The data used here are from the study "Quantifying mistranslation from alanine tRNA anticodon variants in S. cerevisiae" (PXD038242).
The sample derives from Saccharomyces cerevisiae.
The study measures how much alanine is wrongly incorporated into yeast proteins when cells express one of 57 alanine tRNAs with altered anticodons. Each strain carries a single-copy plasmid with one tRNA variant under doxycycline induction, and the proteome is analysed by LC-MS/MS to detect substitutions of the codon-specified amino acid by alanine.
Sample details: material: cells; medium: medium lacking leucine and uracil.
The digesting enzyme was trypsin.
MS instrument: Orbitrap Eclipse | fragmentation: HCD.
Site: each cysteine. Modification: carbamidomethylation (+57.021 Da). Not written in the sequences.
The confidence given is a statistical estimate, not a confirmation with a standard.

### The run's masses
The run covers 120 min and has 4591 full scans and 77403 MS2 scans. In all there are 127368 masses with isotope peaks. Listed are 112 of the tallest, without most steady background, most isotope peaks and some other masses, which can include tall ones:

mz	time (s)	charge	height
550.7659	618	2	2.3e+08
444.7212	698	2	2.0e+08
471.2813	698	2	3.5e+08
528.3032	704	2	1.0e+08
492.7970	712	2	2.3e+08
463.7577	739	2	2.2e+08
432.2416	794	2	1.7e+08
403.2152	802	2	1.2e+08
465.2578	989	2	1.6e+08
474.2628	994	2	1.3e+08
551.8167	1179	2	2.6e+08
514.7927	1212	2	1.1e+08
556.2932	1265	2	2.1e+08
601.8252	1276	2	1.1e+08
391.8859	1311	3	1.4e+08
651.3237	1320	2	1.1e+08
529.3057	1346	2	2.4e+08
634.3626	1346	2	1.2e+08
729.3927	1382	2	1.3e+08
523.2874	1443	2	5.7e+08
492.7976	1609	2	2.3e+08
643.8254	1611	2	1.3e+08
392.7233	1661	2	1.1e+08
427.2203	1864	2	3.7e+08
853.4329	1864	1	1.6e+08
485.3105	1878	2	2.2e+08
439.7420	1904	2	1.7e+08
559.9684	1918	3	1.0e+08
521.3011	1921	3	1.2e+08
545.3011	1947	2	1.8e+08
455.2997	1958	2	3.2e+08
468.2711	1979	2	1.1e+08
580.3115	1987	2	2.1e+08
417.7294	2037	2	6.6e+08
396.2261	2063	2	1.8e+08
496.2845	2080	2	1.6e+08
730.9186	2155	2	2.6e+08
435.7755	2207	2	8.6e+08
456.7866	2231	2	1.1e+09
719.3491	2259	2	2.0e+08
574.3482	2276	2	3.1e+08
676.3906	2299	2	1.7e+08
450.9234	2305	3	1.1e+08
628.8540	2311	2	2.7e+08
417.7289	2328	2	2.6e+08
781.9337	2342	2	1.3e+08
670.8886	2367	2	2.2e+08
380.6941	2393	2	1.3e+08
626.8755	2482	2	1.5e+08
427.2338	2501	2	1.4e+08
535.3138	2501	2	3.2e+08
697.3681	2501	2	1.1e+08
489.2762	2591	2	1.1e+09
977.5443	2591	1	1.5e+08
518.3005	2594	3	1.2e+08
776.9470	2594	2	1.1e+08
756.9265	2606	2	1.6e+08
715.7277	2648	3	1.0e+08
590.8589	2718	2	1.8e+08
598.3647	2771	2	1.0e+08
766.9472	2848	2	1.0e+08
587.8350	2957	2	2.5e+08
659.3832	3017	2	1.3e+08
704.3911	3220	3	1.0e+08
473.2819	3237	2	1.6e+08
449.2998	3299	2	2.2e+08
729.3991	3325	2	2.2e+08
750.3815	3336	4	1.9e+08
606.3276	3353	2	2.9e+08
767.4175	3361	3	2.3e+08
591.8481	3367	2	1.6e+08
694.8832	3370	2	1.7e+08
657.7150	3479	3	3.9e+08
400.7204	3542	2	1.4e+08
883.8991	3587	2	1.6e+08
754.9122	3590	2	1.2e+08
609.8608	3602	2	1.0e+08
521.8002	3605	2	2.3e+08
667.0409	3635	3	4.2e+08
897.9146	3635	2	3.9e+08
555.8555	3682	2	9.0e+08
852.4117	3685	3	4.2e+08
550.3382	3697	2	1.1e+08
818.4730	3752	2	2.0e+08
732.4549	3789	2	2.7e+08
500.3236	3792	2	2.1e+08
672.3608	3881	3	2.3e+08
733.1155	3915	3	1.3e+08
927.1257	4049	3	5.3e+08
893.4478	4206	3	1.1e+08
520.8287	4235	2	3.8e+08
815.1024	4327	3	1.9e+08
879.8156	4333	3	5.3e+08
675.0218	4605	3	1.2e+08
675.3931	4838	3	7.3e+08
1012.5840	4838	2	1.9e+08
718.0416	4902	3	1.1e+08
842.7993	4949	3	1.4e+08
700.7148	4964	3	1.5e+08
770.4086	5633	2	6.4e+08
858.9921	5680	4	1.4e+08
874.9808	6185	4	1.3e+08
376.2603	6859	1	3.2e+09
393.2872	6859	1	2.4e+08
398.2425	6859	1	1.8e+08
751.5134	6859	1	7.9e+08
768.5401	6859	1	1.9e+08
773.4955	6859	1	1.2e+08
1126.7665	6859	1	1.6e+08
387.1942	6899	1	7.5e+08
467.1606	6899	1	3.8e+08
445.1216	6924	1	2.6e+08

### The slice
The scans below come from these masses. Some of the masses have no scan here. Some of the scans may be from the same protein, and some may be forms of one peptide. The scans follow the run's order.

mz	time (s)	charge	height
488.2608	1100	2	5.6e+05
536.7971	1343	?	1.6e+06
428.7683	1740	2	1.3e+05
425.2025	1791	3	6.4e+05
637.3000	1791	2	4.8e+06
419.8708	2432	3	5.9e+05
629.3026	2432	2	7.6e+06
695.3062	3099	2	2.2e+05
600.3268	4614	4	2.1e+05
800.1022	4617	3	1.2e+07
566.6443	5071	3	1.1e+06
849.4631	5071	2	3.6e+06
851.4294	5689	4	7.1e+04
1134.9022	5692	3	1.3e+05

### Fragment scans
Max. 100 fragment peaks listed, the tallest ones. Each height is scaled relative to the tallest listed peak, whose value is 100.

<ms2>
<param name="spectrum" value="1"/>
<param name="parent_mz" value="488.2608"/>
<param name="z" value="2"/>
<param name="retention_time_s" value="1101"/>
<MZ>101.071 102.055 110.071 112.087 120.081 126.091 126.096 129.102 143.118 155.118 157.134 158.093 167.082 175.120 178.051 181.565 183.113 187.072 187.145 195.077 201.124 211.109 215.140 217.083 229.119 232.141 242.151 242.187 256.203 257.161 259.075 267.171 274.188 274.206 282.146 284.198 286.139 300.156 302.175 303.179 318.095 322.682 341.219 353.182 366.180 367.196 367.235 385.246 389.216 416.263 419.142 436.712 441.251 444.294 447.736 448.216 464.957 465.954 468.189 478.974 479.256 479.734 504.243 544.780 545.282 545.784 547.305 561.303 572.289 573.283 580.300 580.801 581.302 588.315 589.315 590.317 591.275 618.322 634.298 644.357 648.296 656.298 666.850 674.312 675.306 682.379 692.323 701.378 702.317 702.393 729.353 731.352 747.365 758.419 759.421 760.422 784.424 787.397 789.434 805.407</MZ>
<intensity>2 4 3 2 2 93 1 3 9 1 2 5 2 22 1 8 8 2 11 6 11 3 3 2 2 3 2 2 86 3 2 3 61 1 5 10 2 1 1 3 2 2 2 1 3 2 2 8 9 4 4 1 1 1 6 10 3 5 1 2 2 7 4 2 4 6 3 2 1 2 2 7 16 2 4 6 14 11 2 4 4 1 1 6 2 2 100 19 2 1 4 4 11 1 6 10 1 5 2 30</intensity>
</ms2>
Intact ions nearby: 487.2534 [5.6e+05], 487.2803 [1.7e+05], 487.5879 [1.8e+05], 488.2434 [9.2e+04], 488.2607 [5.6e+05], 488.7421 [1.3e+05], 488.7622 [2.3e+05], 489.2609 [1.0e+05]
Proposed sequence: K(ac)LTSDDVR [0.99]
Source protein: Pyruvate carboxylase 1 (PYC1, P11154)
Peak annotations: imm R-NH3 = 112.087 | imm K(ac)-NH3 = 126.091 | a1 = 143.118 | y1-NH3 = 158.093 | y1 = 175.120 | LT-CO internal = 187.145 | LT internal = 215.140 | a2 = 256.203 | y2-NH3 = 257.161 | b2-NH3 = 267.171 | y2 = 274.188 | b2 = 284.198 | SDD internal = 318.095 | b3-H2O = 367.235 | b3 = 385.246 | y3 = 389.216 | TSDD internal = 419.142 | precursor-H2O 2+ = 479.256 | y4 = 504.243 | y5 = 591.275 | y6-H2O = 674.312 | y6 = 692.323 | y7-H2O = 787.397 | y7 = 805.407

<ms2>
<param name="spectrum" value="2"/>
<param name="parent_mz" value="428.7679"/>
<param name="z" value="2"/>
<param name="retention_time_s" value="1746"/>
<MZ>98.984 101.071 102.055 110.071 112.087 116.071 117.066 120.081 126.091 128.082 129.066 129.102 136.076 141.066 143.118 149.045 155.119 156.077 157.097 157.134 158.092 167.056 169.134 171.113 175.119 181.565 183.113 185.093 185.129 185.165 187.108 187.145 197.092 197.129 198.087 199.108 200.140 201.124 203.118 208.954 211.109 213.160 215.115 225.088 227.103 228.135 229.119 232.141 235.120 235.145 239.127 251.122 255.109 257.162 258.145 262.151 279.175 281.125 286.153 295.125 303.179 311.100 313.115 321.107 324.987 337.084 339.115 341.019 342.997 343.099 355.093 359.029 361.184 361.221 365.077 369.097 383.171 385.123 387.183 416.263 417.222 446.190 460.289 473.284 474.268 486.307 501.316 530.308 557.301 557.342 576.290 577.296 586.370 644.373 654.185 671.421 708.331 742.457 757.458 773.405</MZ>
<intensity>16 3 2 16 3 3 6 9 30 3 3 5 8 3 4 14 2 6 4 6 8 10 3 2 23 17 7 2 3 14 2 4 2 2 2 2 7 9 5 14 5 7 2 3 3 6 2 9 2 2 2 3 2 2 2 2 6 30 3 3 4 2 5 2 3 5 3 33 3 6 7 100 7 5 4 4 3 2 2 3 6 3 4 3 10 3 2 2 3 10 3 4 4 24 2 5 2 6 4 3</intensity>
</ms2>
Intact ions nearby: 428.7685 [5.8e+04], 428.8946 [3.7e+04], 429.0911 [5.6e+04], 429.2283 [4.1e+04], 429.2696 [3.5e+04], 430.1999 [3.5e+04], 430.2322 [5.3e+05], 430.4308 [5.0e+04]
Proposed sequence: VLSPVVSR [0.99]
Source protein: Protein CSF1 (CSF1, Q12150)
Peak annotations: imm R-NH3 = 112.087 | y1-NH3 = 158.092 | y1 = 175.119 | a2 = 185.165 | b2 = 213.160 | y2 = 262.151 | y5 2+ = 279.175 | y3 = 361.221 | y4 = 460.289 | y5 = 557.342 | y6 = 644.373 | y7 = 757.458

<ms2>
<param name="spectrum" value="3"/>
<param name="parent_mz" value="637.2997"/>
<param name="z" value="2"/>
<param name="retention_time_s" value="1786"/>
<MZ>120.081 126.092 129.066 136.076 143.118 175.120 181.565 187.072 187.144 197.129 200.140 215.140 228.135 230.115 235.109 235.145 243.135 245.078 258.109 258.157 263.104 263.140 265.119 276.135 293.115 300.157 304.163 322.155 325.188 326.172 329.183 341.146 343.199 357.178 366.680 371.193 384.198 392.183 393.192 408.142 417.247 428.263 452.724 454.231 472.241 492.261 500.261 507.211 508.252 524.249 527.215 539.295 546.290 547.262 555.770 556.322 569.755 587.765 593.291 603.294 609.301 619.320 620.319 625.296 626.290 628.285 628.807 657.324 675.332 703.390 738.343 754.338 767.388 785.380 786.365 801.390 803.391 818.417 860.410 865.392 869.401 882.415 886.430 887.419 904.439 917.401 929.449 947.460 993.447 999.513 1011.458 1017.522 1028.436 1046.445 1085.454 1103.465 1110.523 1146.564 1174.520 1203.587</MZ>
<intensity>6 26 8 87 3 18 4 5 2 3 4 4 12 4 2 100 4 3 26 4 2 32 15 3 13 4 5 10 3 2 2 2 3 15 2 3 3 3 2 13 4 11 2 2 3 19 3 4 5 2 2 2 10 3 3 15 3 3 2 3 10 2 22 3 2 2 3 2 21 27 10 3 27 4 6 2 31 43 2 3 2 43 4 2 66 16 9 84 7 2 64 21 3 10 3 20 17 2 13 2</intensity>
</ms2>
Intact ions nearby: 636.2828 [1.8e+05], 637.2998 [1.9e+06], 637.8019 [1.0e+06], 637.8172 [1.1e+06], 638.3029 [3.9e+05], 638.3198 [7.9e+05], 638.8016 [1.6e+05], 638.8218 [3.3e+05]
Proposed sequence: VYEDFQK(ac)M(ox)R [0.99]
Source protein: Pyruvate carboxylase 1 (PYC1, P11154)
Peak annotations: imm F = 120.081 | imm K(ac)-NH3 = 126.092 | imm Y = 136.076 | imm K(ac) = 143.118 | y1 = 175.120 | DF-CO internal = 235.109 | a2 = 235.145 | ED internal = 245.078 | y2-CH4SO = 258.157 | DF internal = 263.104 | b2 = 263.140 | YE-CO internal = 265.119 | FQ internal = 276.135 | YE internal = 293.115 | y2 = 322.155 | y5 2+ = 384.198 | b3 = 392.183 | YED internal = 408.142 | y3-CH4SO = 428.263 | y3 = 492.261 | b4 = 507.211 | y8-CH4SO 2+ = 555.770 | y4-CH4SO = 556.322 | y8 2+ = 587.765 | y4-NH3 = 603.294 | y4 = 620.319 | y5-CH4SO = 703.390 | y5 = 767.388 | y6-CH4SO = 818.417 | y6-NH3 = 865.392 | y6 = 882.415 | y7-CH4SO = 947.460 | y7-H2O = 993.447 | y7 = 1011.458 | y8-CH4SO = 1110.523 | y8 = 1174.520

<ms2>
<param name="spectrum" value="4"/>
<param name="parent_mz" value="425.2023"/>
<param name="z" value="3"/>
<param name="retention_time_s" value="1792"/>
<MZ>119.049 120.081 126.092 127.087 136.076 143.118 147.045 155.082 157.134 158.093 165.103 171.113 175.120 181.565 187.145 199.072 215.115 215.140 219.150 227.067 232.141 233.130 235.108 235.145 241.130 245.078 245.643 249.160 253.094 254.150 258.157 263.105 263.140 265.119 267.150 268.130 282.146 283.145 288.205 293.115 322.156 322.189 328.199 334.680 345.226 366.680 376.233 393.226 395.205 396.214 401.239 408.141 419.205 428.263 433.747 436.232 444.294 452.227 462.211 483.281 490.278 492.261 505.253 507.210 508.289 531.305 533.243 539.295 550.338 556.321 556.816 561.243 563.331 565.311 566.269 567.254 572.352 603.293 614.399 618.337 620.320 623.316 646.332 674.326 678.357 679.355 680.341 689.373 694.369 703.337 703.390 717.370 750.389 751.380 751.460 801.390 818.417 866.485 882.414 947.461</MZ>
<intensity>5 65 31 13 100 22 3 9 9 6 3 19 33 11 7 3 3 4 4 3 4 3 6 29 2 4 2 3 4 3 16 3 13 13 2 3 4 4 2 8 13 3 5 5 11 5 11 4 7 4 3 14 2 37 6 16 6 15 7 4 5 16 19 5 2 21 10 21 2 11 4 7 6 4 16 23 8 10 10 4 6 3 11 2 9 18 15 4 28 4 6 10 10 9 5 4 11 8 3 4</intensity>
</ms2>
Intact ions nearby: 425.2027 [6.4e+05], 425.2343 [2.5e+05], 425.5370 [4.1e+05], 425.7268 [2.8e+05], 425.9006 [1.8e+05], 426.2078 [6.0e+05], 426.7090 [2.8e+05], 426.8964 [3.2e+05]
The same neutral mass as scan 3, in a different charge state and at about the same time. Shared peaks include scan 3's b2, b4, y1, y2, y3, y4 and y6.
Proposed sequence: VYEDFQK(ac)M(ox)R [0.99]
Source protein: Pyruvate carboxylase 1 (PYC1, P11154)
Peak annotations: imm F = 120.081 | imm K(ac)-NH3 = 126.092 | imm Y = 136.076 | imm K(ac) = 143.118 | y1-NH3 = 158.093 | y1 = 175.120 | a2 = 235.145 | y2-CH4SO = 258.157 | b2 = 263.140 | y2 = 322.156 | YED internal = 408.141 | y3-CH4SO = 428.263 | y3 = 492.261 | b4 = 507.210 | y4-CH4SO = 556.321 | y4-NH3 = 603.293 | y4 = 620.320 | y5-CH4SO = 703.390 | y6-CH4SO = 818.417 | y6 = 882.414 | y7-CH4SO = 947.461

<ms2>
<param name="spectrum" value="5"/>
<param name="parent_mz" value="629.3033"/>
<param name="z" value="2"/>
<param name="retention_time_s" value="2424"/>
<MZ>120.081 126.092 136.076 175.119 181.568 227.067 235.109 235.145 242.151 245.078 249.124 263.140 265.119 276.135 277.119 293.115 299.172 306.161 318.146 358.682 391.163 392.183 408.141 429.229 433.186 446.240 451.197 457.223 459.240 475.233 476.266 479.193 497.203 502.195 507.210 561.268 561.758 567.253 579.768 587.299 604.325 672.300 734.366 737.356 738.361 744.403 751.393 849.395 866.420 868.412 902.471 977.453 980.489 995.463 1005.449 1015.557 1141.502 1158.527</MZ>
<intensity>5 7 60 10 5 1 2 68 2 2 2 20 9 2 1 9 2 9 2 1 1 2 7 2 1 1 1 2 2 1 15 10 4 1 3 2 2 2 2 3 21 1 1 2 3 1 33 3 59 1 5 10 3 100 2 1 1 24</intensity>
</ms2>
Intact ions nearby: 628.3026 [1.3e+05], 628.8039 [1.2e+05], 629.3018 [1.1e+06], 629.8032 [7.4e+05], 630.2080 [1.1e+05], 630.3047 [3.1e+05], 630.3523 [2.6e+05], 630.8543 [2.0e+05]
Relative to scan 3, the neutral mass is about 15.99 Da lighter. The peaks in common include that scan's b2, b3, b4 and y1. Shifted by that mass: scan 3's y2 to 306.161, y3 to 476.266, y4 to 604.325, y5 to 751.393, y6 to 866.420.
Proposed sequence: VYEDFQK(ac)MR [0.99]
Source protein: Pyruvate carboxylase 1 (PYC1, P11154)
Peak annotations: imm F = 120.081 | imm K(ac)-NH3 = 126.092 | imm Y = 136.076 | y1 = 175.119 | ED-H2O internal = 227.067 | a2 = 235.145 | ED internal = 245.078 | b2 = 263.140 | YE-CO internal = 265.119 | FQ internal = 276.135 | YE internal = 293.115 | QK(ac) internal = 299.172 | y2 = 306.161 | DFQ internal = 391.163 | b3 = 392.183 | YED internal = 408.141 | FQK(ac) internal = 446.240 | y3-NH3 = 459.240 | y3 = 476.266 | b4 = 507.210 | DFQK(ac) internal = 561.268 | y8 2+ = 579.768 | y4-NH3 = 587.299 | y4 = 604.325 | y5-NH3 = 734.366 | y5 = 751.393 | y6-NH3 = 849.395 | y6 = 866.420 | y7-H2O = 977.453 | y7 = 995.463 | y8-NH3 = 1141.502 | y8 = 1158.527

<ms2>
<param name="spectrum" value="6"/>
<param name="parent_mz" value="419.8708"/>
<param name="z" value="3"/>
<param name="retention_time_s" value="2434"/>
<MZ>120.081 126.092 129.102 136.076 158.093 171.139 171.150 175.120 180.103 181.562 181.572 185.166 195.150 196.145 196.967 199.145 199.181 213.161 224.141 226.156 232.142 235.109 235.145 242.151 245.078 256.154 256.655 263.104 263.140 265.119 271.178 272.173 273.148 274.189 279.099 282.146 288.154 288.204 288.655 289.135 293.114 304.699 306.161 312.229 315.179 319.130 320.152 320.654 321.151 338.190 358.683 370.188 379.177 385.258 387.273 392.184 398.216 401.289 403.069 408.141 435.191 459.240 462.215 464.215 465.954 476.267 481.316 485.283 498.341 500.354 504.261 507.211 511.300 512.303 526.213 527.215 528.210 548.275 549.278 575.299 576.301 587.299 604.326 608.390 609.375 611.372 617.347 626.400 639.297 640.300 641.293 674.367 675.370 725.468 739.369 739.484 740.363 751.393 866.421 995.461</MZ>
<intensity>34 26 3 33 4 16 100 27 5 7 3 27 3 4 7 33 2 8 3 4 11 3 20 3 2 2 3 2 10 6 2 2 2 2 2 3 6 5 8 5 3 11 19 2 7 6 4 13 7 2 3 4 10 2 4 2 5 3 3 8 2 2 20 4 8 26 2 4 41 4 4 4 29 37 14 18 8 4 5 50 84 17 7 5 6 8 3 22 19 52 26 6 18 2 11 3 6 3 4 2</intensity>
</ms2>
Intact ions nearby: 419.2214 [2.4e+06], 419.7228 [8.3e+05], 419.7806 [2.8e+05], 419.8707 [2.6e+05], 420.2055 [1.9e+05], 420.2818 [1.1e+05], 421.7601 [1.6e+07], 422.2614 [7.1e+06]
Same neutral mass as scan 5, at another charge and at about the same time. Recurring here: that scan's b4, y1, y2, y3, y4, y5, y6 and y7.
Proposed sequence: VYEDFQK(ac)MR [0.99]
Source protein: Pyruvate carboxylase 1 (PYC1, P11154)
Peak annotations: imm F = 120.081 | imm K(ac)-NH3 = 126.092 | imm Y = 136.076 | y1-NH3 = 158.093 | y1 = 175.120 | a2 = 235.145 | b2 = 263.140 | y2-NH3 = 289.135 | y2 = 306.161 | b3 = 392.184 | y3-NH3 = 459.240 | y3 = 476.267 | b4 = 507.211 | y4-NH3 = 587.299 | y4 = 604.326 | y5 = 751.393 | y6 = 866.421 | y7 = 995.461
Further peaks fit a co-eluting peptide: VIQPILR/2 at m/z 419.78, with b2 = 213.161 | y2 = 288.204 | y3 = 401.289 | y4 = 498.341 | y5 = 626.400 | y6 = 739.484

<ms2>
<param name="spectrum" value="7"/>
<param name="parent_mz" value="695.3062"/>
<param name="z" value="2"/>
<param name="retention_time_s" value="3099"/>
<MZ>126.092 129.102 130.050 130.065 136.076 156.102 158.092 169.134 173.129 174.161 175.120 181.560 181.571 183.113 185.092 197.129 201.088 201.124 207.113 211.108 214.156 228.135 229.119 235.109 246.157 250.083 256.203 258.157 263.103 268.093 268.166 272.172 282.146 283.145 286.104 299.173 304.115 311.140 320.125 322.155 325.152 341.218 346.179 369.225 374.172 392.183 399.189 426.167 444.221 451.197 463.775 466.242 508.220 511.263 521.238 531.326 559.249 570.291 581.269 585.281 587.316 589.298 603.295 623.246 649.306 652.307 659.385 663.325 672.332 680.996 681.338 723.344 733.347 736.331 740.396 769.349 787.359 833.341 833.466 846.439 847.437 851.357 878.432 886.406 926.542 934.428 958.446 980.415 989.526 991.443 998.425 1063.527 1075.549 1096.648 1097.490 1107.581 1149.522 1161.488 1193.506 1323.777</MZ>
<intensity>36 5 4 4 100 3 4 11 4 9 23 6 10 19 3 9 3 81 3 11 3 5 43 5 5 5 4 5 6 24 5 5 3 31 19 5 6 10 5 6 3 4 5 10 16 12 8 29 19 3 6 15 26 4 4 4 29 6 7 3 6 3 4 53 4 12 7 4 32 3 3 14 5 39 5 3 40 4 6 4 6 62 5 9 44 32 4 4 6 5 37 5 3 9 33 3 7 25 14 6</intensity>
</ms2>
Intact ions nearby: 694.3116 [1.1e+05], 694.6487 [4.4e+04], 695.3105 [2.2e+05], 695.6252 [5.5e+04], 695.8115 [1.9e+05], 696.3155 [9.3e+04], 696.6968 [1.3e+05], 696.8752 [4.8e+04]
Proposed sequence: EVYFDLN(deam)GEM(ox)R [0.99]
Source protein: Pyruvate carboxylase 1 (PYC1, P11154)
Peak annotations: imm Y = 136.076 | y1-NH3 = 158.092 | y1 = 175.120 | a2 = 201.124 | b2-H2O = 211.108 | b2 = 229.119 | FD-CO internal = 235.109 | y2-CH4SO = 258.157 | FD internal = 263.103 | YF-CO internal = 283.145 | YF internal = 311.140 | y2 = 322.155 | b3-H2O = 374.172 | b3 = 392.183 | YFD internal = 426.167 | y4-CH4SO = 444.221 | y3 = 451.197 | y4 = 508.220 | b4-H2O = 521.238 | y5-CH4SO = 559.249 | y5 = 623.246 | y6-CH4SO = 672.332 | y6 = 736.331 | y7-CH4SO = 787.359 | y7-H2O = 833.341 | y7 = 851.357 | y8-CH4SO = 934.428 | y8-H2O = 980.415 | y8 = 998.425 | y9-CH4SO = 1097.490 | y9 = 1161.488

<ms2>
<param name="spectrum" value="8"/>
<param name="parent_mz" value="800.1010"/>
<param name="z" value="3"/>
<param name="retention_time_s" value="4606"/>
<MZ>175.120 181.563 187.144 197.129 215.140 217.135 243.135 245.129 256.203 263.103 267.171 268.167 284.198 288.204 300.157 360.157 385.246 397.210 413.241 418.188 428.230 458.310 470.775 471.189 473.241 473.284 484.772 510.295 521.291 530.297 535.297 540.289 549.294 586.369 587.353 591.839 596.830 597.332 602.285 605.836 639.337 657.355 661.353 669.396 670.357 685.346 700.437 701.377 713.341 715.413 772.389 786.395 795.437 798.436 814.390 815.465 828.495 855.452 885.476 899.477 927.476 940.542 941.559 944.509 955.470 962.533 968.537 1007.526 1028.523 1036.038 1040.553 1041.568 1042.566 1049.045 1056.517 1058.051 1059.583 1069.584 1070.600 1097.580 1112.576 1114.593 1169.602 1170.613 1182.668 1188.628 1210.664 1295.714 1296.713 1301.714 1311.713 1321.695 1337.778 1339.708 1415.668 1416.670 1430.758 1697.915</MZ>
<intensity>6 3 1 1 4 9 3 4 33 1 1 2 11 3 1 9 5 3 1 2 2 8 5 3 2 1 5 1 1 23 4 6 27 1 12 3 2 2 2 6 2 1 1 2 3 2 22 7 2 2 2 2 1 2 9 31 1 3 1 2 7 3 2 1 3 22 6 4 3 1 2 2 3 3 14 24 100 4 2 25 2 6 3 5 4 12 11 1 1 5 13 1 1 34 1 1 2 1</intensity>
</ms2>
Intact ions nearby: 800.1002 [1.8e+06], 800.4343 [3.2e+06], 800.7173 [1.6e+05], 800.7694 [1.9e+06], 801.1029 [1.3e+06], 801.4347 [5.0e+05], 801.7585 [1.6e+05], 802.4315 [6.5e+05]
Proposed sequence: K(ac)LTCRPGLELEPFDLEK(ac)IR [0.90]
Source protein: Pyruvate carboxylase 1 (PYC1, P11154) (or a close relative)
Peak annotations: y1 = 175.120 | LT-CO internal = 187.144 | LT-H2O internal = 197.129 | LT internal = 215.140 | PF-CO internal = 217.135 | LE internal = 243.135 | PF internal = 245.129 | a2 = 256.203 | FD internal = 263.103 | b2-NH3 = 267.171 | PGL internal = 268.167 | b2 = 284.198 | y2 = 288.204 | EK(ac) internal = 300.157 | PFD internal = 360.157 | b3 = 385.246 | PGLE internal = 397.210 | LEK(ac) internal = 413.241 | TCR internal = 418.188 | b7 2+ = 428.230 | y3 = 458.310 | PFDL internal = 473.241 | b8 2+ = 484.772 | PGLEL internal = 510.295 | y8-H2O 2+ = 521.291 | y8 2+ = 530.297 | b9-H2O 2+ = 540.289 | b9 2+ = 549.294 | y4 = 587.353 | b10-H2O 2+ = 596.830 | b10-H2O 2+ isotope = 597.332 | PFDLE internal = 602.285 | b10 2+ = 605.836 | PGLELE internal = 639.337 | b11-H2O 2+ = 661.353 | b11 2+ = 670.357 | y5 = 700.437 | b5 = 701.377 | PFDLEK(ac) internal = 772.389 | b6 = 798.436 | y6 = 815.465 | b7 = 855.452 | a8 = 940.542 | y7 = 962.533 | b8 = 968.537 | y16 2+ = 1007.526 | y8-H2O = 1041.568 | y8-NH3 = 1042.566 | y17-H2O 2+ = 1049.045 | y17 2+ = 1058.051 | y8 = 1059.583 | a9 = 1069.584 | b9 = 1097.580 | y18 2+ = 1114.593 | y9-H2O = 1170.613 | a10 = 1182.668 | y9 = 1188.628 | b10 = 1210.664 | y10 = 1301.714 | a11 = 1311.713 | b11-H2O = 1321.695 | b11 = 1339.708 | y11 = 1430.758 | y14 = 1697.915

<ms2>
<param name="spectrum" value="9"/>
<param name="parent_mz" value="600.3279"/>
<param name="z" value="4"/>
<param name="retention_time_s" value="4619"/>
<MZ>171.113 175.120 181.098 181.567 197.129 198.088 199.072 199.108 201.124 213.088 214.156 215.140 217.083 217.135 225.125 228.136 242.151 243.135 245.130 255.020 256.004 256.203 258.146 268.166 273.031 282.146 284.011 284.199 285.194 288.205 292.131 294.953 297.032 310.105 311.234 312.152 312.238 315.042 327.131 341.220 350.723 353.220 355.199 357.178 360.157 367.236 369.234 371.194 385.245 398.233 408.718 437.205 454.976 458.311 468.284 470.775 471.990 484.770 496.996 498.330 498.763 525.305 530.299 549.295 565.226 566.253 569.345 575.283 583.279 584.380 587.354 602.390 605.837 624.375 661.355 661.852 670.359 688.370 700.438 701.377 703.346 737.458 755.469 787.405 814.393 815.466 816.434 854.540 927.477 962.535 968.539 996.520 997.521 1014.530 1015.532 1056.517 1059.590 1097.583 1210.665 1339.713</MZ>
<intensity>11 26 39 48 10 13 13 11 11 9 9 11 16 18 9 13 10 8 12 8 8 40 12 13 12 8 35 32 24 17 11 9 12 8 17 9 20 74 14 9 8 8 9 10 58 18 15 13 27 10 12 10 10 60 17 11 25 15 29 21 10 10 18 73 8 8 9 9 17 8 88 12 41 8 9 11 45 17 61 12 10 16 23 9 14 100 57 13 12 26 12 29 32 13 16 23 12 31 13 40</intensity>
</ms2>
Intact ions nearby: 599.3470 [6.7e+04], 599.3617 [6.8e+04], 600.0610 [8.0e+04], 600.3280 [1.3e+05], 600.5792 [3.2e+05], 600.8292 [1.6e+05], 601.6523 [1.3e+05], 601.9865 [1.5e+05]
Same neutral mass as scan 8, in a different charge state and at about the same time. The peaks in common include scan 8's y2, y3, y4, y5, y6, y7, y8 and y8 2+.
Proposed sequence: K(ac)LTCRPGLELEPFDLEK(ac)IR [0.85]
Source protein: Pyruvate carboxylase 1 (PYC1, P11154) (or a close relative)
Peak annotations: GL internal = 171.113 | y1 = 175.120 | LT-H2O internal = 197.129 | LT internal = 215.140 | PF-CO internal = 217.135 | LE-H2O internal = 225.125 | LE internal = 243.135 | PF internal = 245.130 | a2 = 256.203 | PGL internal = 268.166 | b2 = 284.199 | y2 = 288.205 | y5 2+ = 350.723 | PFD internal = 360.157 | b3-H2O = 367.236 | b3 = 385.245 | y3 = 458.311 | b8 2+ = 484.770 | y8 2+ = 530.299 | b9 2+ = 549.295 | y4-H2O = 569.345 | y4 = 587.354 | b10 2+ = 605.837 | b11-H2O 2+ = 661.355 | b11-H2O 2+ isotope = 661.852 | b11 2+ = 670.359 | y5 = 700.438 | b5 = 701.377 | y6 = 815.466 | y7 = 962.535 | b8 = 968.539 | y8 = 1059.590 | b9 = 1097.583 | b10 = 1210.665 | b11 = 1339.713

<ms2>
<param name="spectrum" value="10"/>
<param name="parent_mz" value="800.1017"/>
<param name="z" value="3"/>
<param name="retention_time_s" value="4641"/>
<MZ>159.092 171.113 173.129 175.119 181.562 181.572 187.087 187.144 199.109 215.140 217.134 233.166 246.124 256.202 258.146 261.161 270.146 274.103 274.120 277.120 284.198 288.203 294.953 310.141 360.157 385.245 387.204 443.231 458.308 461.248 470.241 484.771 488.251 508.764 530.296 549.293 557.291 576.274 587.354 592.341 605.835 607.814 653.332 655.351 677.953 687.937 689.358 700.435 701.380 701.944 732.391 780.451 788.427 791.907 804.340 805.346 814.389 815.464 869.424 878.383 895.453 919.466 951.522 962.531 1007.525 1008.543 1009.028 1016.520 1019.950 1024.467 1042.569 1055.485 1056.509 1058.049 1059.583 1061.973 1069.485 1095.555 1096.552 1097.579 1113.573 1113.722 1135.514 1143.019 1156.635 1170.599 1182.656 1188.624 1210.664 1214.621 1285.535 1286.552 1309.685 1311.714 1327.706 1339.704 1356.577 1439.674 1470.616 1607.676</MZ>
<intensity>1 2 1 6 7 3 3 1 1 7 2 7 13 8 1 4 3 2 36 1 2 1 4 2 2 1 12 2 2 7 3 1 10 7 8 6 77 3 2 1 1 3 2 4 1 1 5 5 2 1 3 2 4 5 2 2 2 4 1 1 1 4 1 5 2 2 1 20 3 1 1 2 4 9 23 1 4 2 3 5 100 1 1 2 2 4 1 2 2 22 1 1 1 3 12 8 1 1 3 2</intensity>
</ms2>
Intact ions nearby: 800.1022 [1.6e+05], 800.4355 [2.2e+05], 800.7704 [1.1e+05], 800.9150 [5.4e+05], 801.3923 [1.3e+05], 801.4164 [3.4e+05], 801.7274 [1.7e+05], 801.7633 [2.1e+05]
Same neutral mass as scan 9, in a different charge state and at about the same time. Shared peaks include scan 9's y2, y3, y4, y5, y6, y7, y8 and y8 2+.
Proposed sequence: K(ac)LTCRPGLELEPFDLEK(ac)IR [0.90]
Source protein: Pyruvate carboxylase 1 (PYC1, P11154) (or a close relative)
Peak annotations: y1 = 175.119 | a2 = 256.202 | b2 = 284.198 | y2 = 288.203 | b3 = 385.245 | y3 = 458.308 | b8 2+ = 484.771 | y8 2+ = 530.296 | b9 2+ = 549.293 | y4 = 587.354 | b10 2+ = 605.835 | y5 = 700.435 | b5 = 701.380 | y6 = 815.464 | y7 = 962.531 | y16 2+ = 1007.525 | y17 2+ = 1058.049 | y8 = 1059.583 | b9 = 1097.579 | y9 = 1188.624 | b10 = 1210.664 | a11 = 1311.714 | b11 = 1339.704

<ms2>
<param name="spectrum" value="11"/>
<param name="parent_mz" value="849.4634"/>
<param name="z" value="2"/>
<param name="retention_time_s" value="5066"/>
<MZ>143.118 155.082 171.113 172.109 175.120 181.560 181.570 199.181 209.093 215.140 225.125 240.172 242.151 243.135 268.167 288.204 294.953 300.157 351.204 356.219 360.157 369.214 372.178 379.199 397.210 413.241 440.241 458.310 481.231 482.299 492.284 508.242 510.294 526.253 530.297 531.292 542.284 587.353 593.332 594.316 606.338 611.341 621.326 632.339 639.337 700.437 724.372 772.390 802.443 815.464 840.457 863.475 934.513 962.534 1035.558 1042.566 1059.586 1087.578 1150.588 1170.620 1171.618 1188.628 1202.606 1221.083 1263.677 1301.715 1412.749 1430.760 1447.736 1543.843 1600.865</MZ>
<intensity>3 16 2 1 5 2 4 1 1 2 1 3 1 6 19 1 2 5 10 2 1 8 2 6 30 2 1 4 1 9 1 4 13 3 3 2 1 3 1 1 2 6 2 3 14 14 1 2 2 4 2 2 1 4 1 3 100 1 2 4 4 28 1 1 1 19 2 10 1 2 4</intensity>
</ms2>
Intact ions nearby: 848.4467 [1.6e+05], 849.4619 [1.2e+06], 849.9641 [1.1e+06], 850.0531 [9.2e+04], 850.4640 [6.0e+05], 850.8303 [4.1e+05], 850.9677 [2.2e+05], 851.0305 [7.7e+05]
Relative to scan 8, this peptide measures about 700.37 Da lighter. Shared peaks include scan 8's y5, y6, y7, y8, y8 2+, y9, y10 and y11. Moved by the same mass: that scan's b7 to 155.082 (b2 here), b8 to 268.167 (b3 here), b9 to 397.210 (b4 here), b10 to 510.294 (b5 here), b11 to 639.337 (b6 here).
Proposed sequence: PGLELEPFDLEK(ac)IR [0.99]
Source protein: Pyruvate carboxylase 1 (PYC1, P11154) (or a close relative)
Peak annotations: imm K(ac) = 143.118 | b2 = 155.082 | GL internal = 171.113 | y1 = 175.120 | LE-CO internal = 215.140 | LE-H2O internal = 225.125 | a3 = 240.172 | LE internal = 243.135 | b3 = 268.167 | y2 = 288.204 | EK(ac) internal = 300.157 | LEL internal = 356.219 | PFD internal = 360.157 | a4 = 369.214 | ELE internal = 372.178 | b4-H2O = 379.199 | b4 = 397.210 | LEK(ac) internal = 413.241 | y3 = 458.310 | a5 = 482.299 | b5-H2O = 492.284 | b5 = 510.294 | y8 2+ = 530.297 | y4 = 587.353 | a6 = 611.341 | b6-H2O = 621.326 | b6 = 639.337 | y5 = 700.437 | PFDLEK(ac) internal = 772.390 | y6 = 815.464 | precursor-H2O 2+ = 840.457 | y7 = 962.534 | y8-NH3 = 1042.566 | y8 = 1059.586 | y9-H2O = 1170.620 | y9-H2O isotope = 1171.618 | y9 = 1188.628 | y10 = 1301.715 | y11-H2O = 1412.749 | y11 = 1430.760 | y12 = 1543.843 | y13 = 1600.865

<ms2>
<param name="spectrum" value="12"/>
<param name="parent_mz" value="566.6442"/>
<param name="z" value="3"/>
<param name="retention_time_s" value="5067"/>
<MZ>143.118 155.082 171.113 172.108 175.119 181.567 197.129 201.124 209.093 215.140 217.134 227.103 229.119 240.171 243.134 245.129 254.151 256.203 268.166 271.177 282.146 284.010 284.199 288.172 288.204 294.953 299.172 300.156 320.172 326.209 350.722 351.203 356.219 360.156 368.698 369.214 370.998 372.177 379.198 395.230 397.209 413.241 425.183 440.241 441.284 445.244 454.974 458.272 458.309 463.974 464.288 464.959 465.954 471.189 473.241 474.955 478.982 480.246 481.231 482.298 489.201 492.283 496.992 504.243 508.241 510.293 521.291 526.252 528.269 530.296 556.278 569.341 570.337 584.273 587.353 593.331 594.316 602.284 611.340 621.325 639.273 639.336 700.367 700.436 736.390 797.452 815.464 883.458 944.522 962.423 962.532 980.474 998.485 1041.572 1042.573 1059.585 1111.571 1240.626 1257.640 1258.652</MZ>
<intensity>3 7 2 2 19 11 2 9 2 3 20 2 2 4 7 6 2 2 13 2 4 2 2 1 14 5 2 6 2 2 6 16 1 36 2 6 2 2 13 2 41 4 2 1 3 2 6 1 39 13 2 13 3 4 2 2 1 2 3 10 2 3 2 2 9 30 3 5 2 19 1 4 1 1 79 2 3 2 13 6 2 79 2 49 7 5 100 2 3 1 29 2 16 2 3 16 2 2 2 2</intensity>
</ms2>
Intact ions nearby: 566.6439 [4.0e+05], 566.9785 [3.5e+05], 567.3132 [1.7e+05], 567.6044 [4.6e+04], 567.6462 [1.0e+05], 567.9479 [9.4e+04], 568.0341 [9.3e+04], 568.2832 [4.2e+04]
Same neutral mass as scan 11, at another charge and at about the same time. Recurring here: that scan's y2, y3, y4, y5, y6, y7, y8 and y8 2+.
Proposed sequence: PGLELEPFDLEK(ac)IR [0.99]
Source protein: Pyruvate carboxylase 1 (PYC1, P11154) (or a close relative)
Peak annotations: imm K(ac) = 143.118 | b2 = 155.082 | GL internal = 171.113 | y1 = 175.119 | DL-CO internal = 201.124 | EP-H2O internal = 209.093 | LE-CO internal = 215.140 | PF-CO internal = 217.134 | EP internal = 227.103 | DL internal = 229.119 | a3 = 240.171 | LE internal = 243.134 | PF internal = 245.129 | K(ac)I-CO internal = 256.203 | b3 = 268.166 | y2-NH3 = 271.177 | EK(ac)-H2O internal = 282.146 | K(ac)I internal = 284.199 | y2 = 288.204 | EK(ac) internal = 300.156 | y5 2+ = 350.722 | LEL internal = 356.219 | PFD internal = 360.156 | a4 = 369.214 | ELE internal = 372.177 | b4-H2O = 379.198 | LEK(ac)-H2O internal = 395.230 | b4 = 397.209 | LEK(ac) internal = 413.241 | y3-NH3 = 441.284 | y3 = 458.309 | PFDL internal = 473.241 | a5 = 482.298 | EPFD internal = 489.201 | b5-H2O = 492.283 | b5 = 510.293 | y8-H2O 2+ = 521.291 | DLEK(ac) internal = 528.269 | y8 2+ = 530.296 | y4-H2O = 569.341 | y4 = 587.353 | PFDLE internal = 602.284 | a6 = 611.340 | b6-H2O = 621.325 | b6 = 639.336 | y5 = 700.436 | b7 = 736.390 | y6-H2O = 797.452 | y6 = 815.464 | b8 = 883.458 | y7-H2O = 944.522 | y7 = 962.532 | b9-H2O = 980.474 | b9 = 998.485 | y8-H2O = 1041.572 | y8 = 1059.585 | b10 = 1111.571

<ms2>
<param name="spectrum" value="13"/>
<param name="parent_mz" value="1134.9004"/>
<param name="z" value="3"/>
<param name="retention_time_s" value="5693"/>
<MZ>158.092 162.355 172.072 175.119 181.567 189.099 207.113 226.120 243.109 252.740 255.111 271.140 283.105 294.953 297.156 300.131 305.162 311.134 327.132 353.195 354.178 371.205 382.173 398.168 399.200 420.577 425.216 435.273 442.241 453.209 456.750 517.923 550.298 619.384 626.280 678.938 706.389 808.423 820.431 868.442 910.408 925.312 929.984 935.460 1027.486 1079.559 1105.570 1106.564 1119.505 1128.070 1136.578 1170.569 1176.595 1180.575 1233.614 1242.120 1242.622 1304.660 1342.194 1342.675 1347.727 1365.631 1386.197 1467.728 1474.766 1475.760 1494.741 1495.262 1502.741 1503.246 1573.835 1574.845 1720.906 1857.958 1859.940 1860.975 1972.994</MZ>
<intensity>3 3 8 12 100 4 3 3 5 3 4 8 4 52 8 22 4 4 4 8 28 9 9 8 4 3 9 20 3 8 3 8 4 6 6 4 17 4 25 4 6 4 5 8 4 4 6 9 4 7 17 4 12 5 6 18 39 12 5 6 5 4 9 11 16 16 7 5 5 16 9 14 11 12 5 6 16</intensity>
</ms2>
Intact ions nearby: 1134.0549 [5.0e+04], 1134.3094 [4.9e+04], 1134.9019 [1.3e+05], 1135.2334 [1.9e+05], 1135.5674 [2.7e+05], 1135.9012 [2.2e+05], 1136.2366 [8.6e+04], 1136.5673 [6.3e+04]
Proposed sequence: GANGVAYSSLPDNAIDHFVK(ac)QAK(ac)DNGVDIFR [0.90]
Source protein: Pyruvate carboxylase 1 (PYC1, P11154) (or a close relative)
Peak annotations: y1-NH3 = 158.092 | y1 = 175.119 | b3 = 243.109 | NGV internal = 271.140 | b4-NH3 = 283.105 | b4 = 300.131 | y2-NH3 = 305.162 | PDN internal = 327.132 | a5 = 371.205 | b5-NH3 = 382.173 | PDNA internal = 398.168 | b5 = 399.200 | y3 = 435.273 | b6-NH3 = 453.209 | y4 = 550.298 | PDNAID internal = 626.280 | y6 = 706.389 | y7 = 820.431 | y8 = 935.460 | y9 = 1105.570 | y10 = 1176.595 | y21-NH3 2+ = 1233.614 | y21 2+ = 1242.120 | y21 2+ isotope = 1242.622 | y11 = 1304.660 | y12 = 1474.766 | y12 isotope = 1475.760 | y26 2+ = 1502.741 | y26 2+ isotope = 1503.246 | y13 = 1573.835 | y13 isotope = 1574.845 | y14 = 1720.906 | y15 = 1857.958 | y16 = 1972.994

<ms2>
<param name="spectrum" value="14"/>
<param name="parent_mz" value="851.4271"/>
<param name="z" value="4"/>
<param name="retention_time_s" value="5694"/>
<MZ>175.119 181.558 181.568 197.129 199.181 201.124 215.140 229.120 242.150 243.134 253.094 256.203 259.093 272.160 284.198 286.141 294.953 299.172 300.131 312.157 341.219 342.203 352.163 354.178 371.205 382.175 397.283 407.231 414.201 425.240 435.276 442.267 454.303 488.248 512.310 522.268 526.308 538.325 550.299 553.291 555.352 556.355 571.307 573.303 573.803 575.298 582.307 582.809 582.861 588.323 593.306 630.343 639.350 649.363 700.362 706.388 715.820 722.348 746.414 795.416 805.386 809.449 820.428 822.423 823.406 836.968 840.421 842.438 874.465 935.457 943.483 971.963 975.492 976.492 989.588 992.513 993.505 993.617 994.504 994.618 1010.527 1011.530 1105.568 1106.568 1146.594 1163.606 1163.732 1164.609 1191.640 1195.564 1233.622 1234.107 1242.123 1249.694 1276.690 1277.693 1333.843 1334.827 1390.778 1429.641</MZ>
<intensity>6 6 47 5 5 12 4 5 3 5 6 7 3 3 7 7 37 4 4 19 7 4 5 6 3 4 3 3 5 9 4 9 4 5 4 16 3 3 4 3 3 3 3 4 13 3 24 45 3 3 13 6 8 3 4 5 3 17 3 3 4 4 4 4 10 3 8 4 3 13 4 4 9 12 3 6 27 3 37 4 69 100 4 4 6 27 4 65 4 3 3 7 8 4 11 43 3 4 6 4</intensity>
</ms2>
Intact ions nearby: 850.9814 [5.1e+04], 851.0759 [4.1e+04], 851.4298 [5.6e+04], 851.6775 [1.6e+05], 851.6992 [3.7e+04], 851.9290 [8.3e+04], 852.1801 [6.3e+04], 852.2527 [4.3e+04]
Same neutral mass and time as scan 13, whose b4, y3, y4, y6, y7, y8, y9 and y21 2+ are here too. So it is probably the same peptide, although on its own this scan gives no match.
Proposed sequence: not identified

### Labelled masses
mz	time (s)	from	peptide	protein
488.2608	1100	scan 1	K(ac)LTSDDVR	PYC1
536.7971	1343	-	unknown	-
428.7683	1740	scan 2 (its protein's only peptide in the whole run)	VLSPVVSR	CSF1 (rests on one peptide)
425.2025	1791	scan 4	VYEDFQK(ac)M(ox)R	PYC1
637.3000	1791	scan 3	VYEDFQK(ac)M(ox)R	PYC1
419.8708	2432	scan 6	VYEDFQK(ac)MR	PYC1
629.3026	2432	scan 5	VYEDFQK(ac)MR	PYC1
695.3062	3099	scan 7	EVYFDLN(deam)GEM(ox)R	PYC1
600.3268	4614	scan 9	K(ac)LTCRPGLELEPFDLEK(ac)IR	PYC1 (or a close relative)
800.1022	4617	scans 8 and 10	K(ac)LTCRPGLELEPFDLEK(ac)IR	PYC1 (or a close relative)
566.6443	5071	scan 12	PGLELEPFDLEK(ac)IR	PYC1 (or a close relative)
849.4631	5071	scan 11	PGLELEPFDLEK(ac)IR	PYC1 (or a close relative)
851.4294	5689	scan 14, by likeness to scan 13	GANGVAYSSLPDNAIDHFVK(ac)QAK(ac)DNGVDIFR	PYC1 (or a close relative)
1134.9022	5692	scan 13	GANGVAYSSLPDNAIDHFVK(ac)QAK(ac)DNGVDIFR	PYC1 (or a close relative)

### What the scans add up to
- Scans 1, 3, 4, 5, 6, 7, 8, 9, 10, 11, 12 and 13: 6 peptides of Pyruvate carboxylase 1 (PYC1, P11154). These scans cover residues 639-669, 915-922, 964-982, 1006-1014 and 1066-1076 of its 1178 residues. 3 of the peptides could also come from a close relative.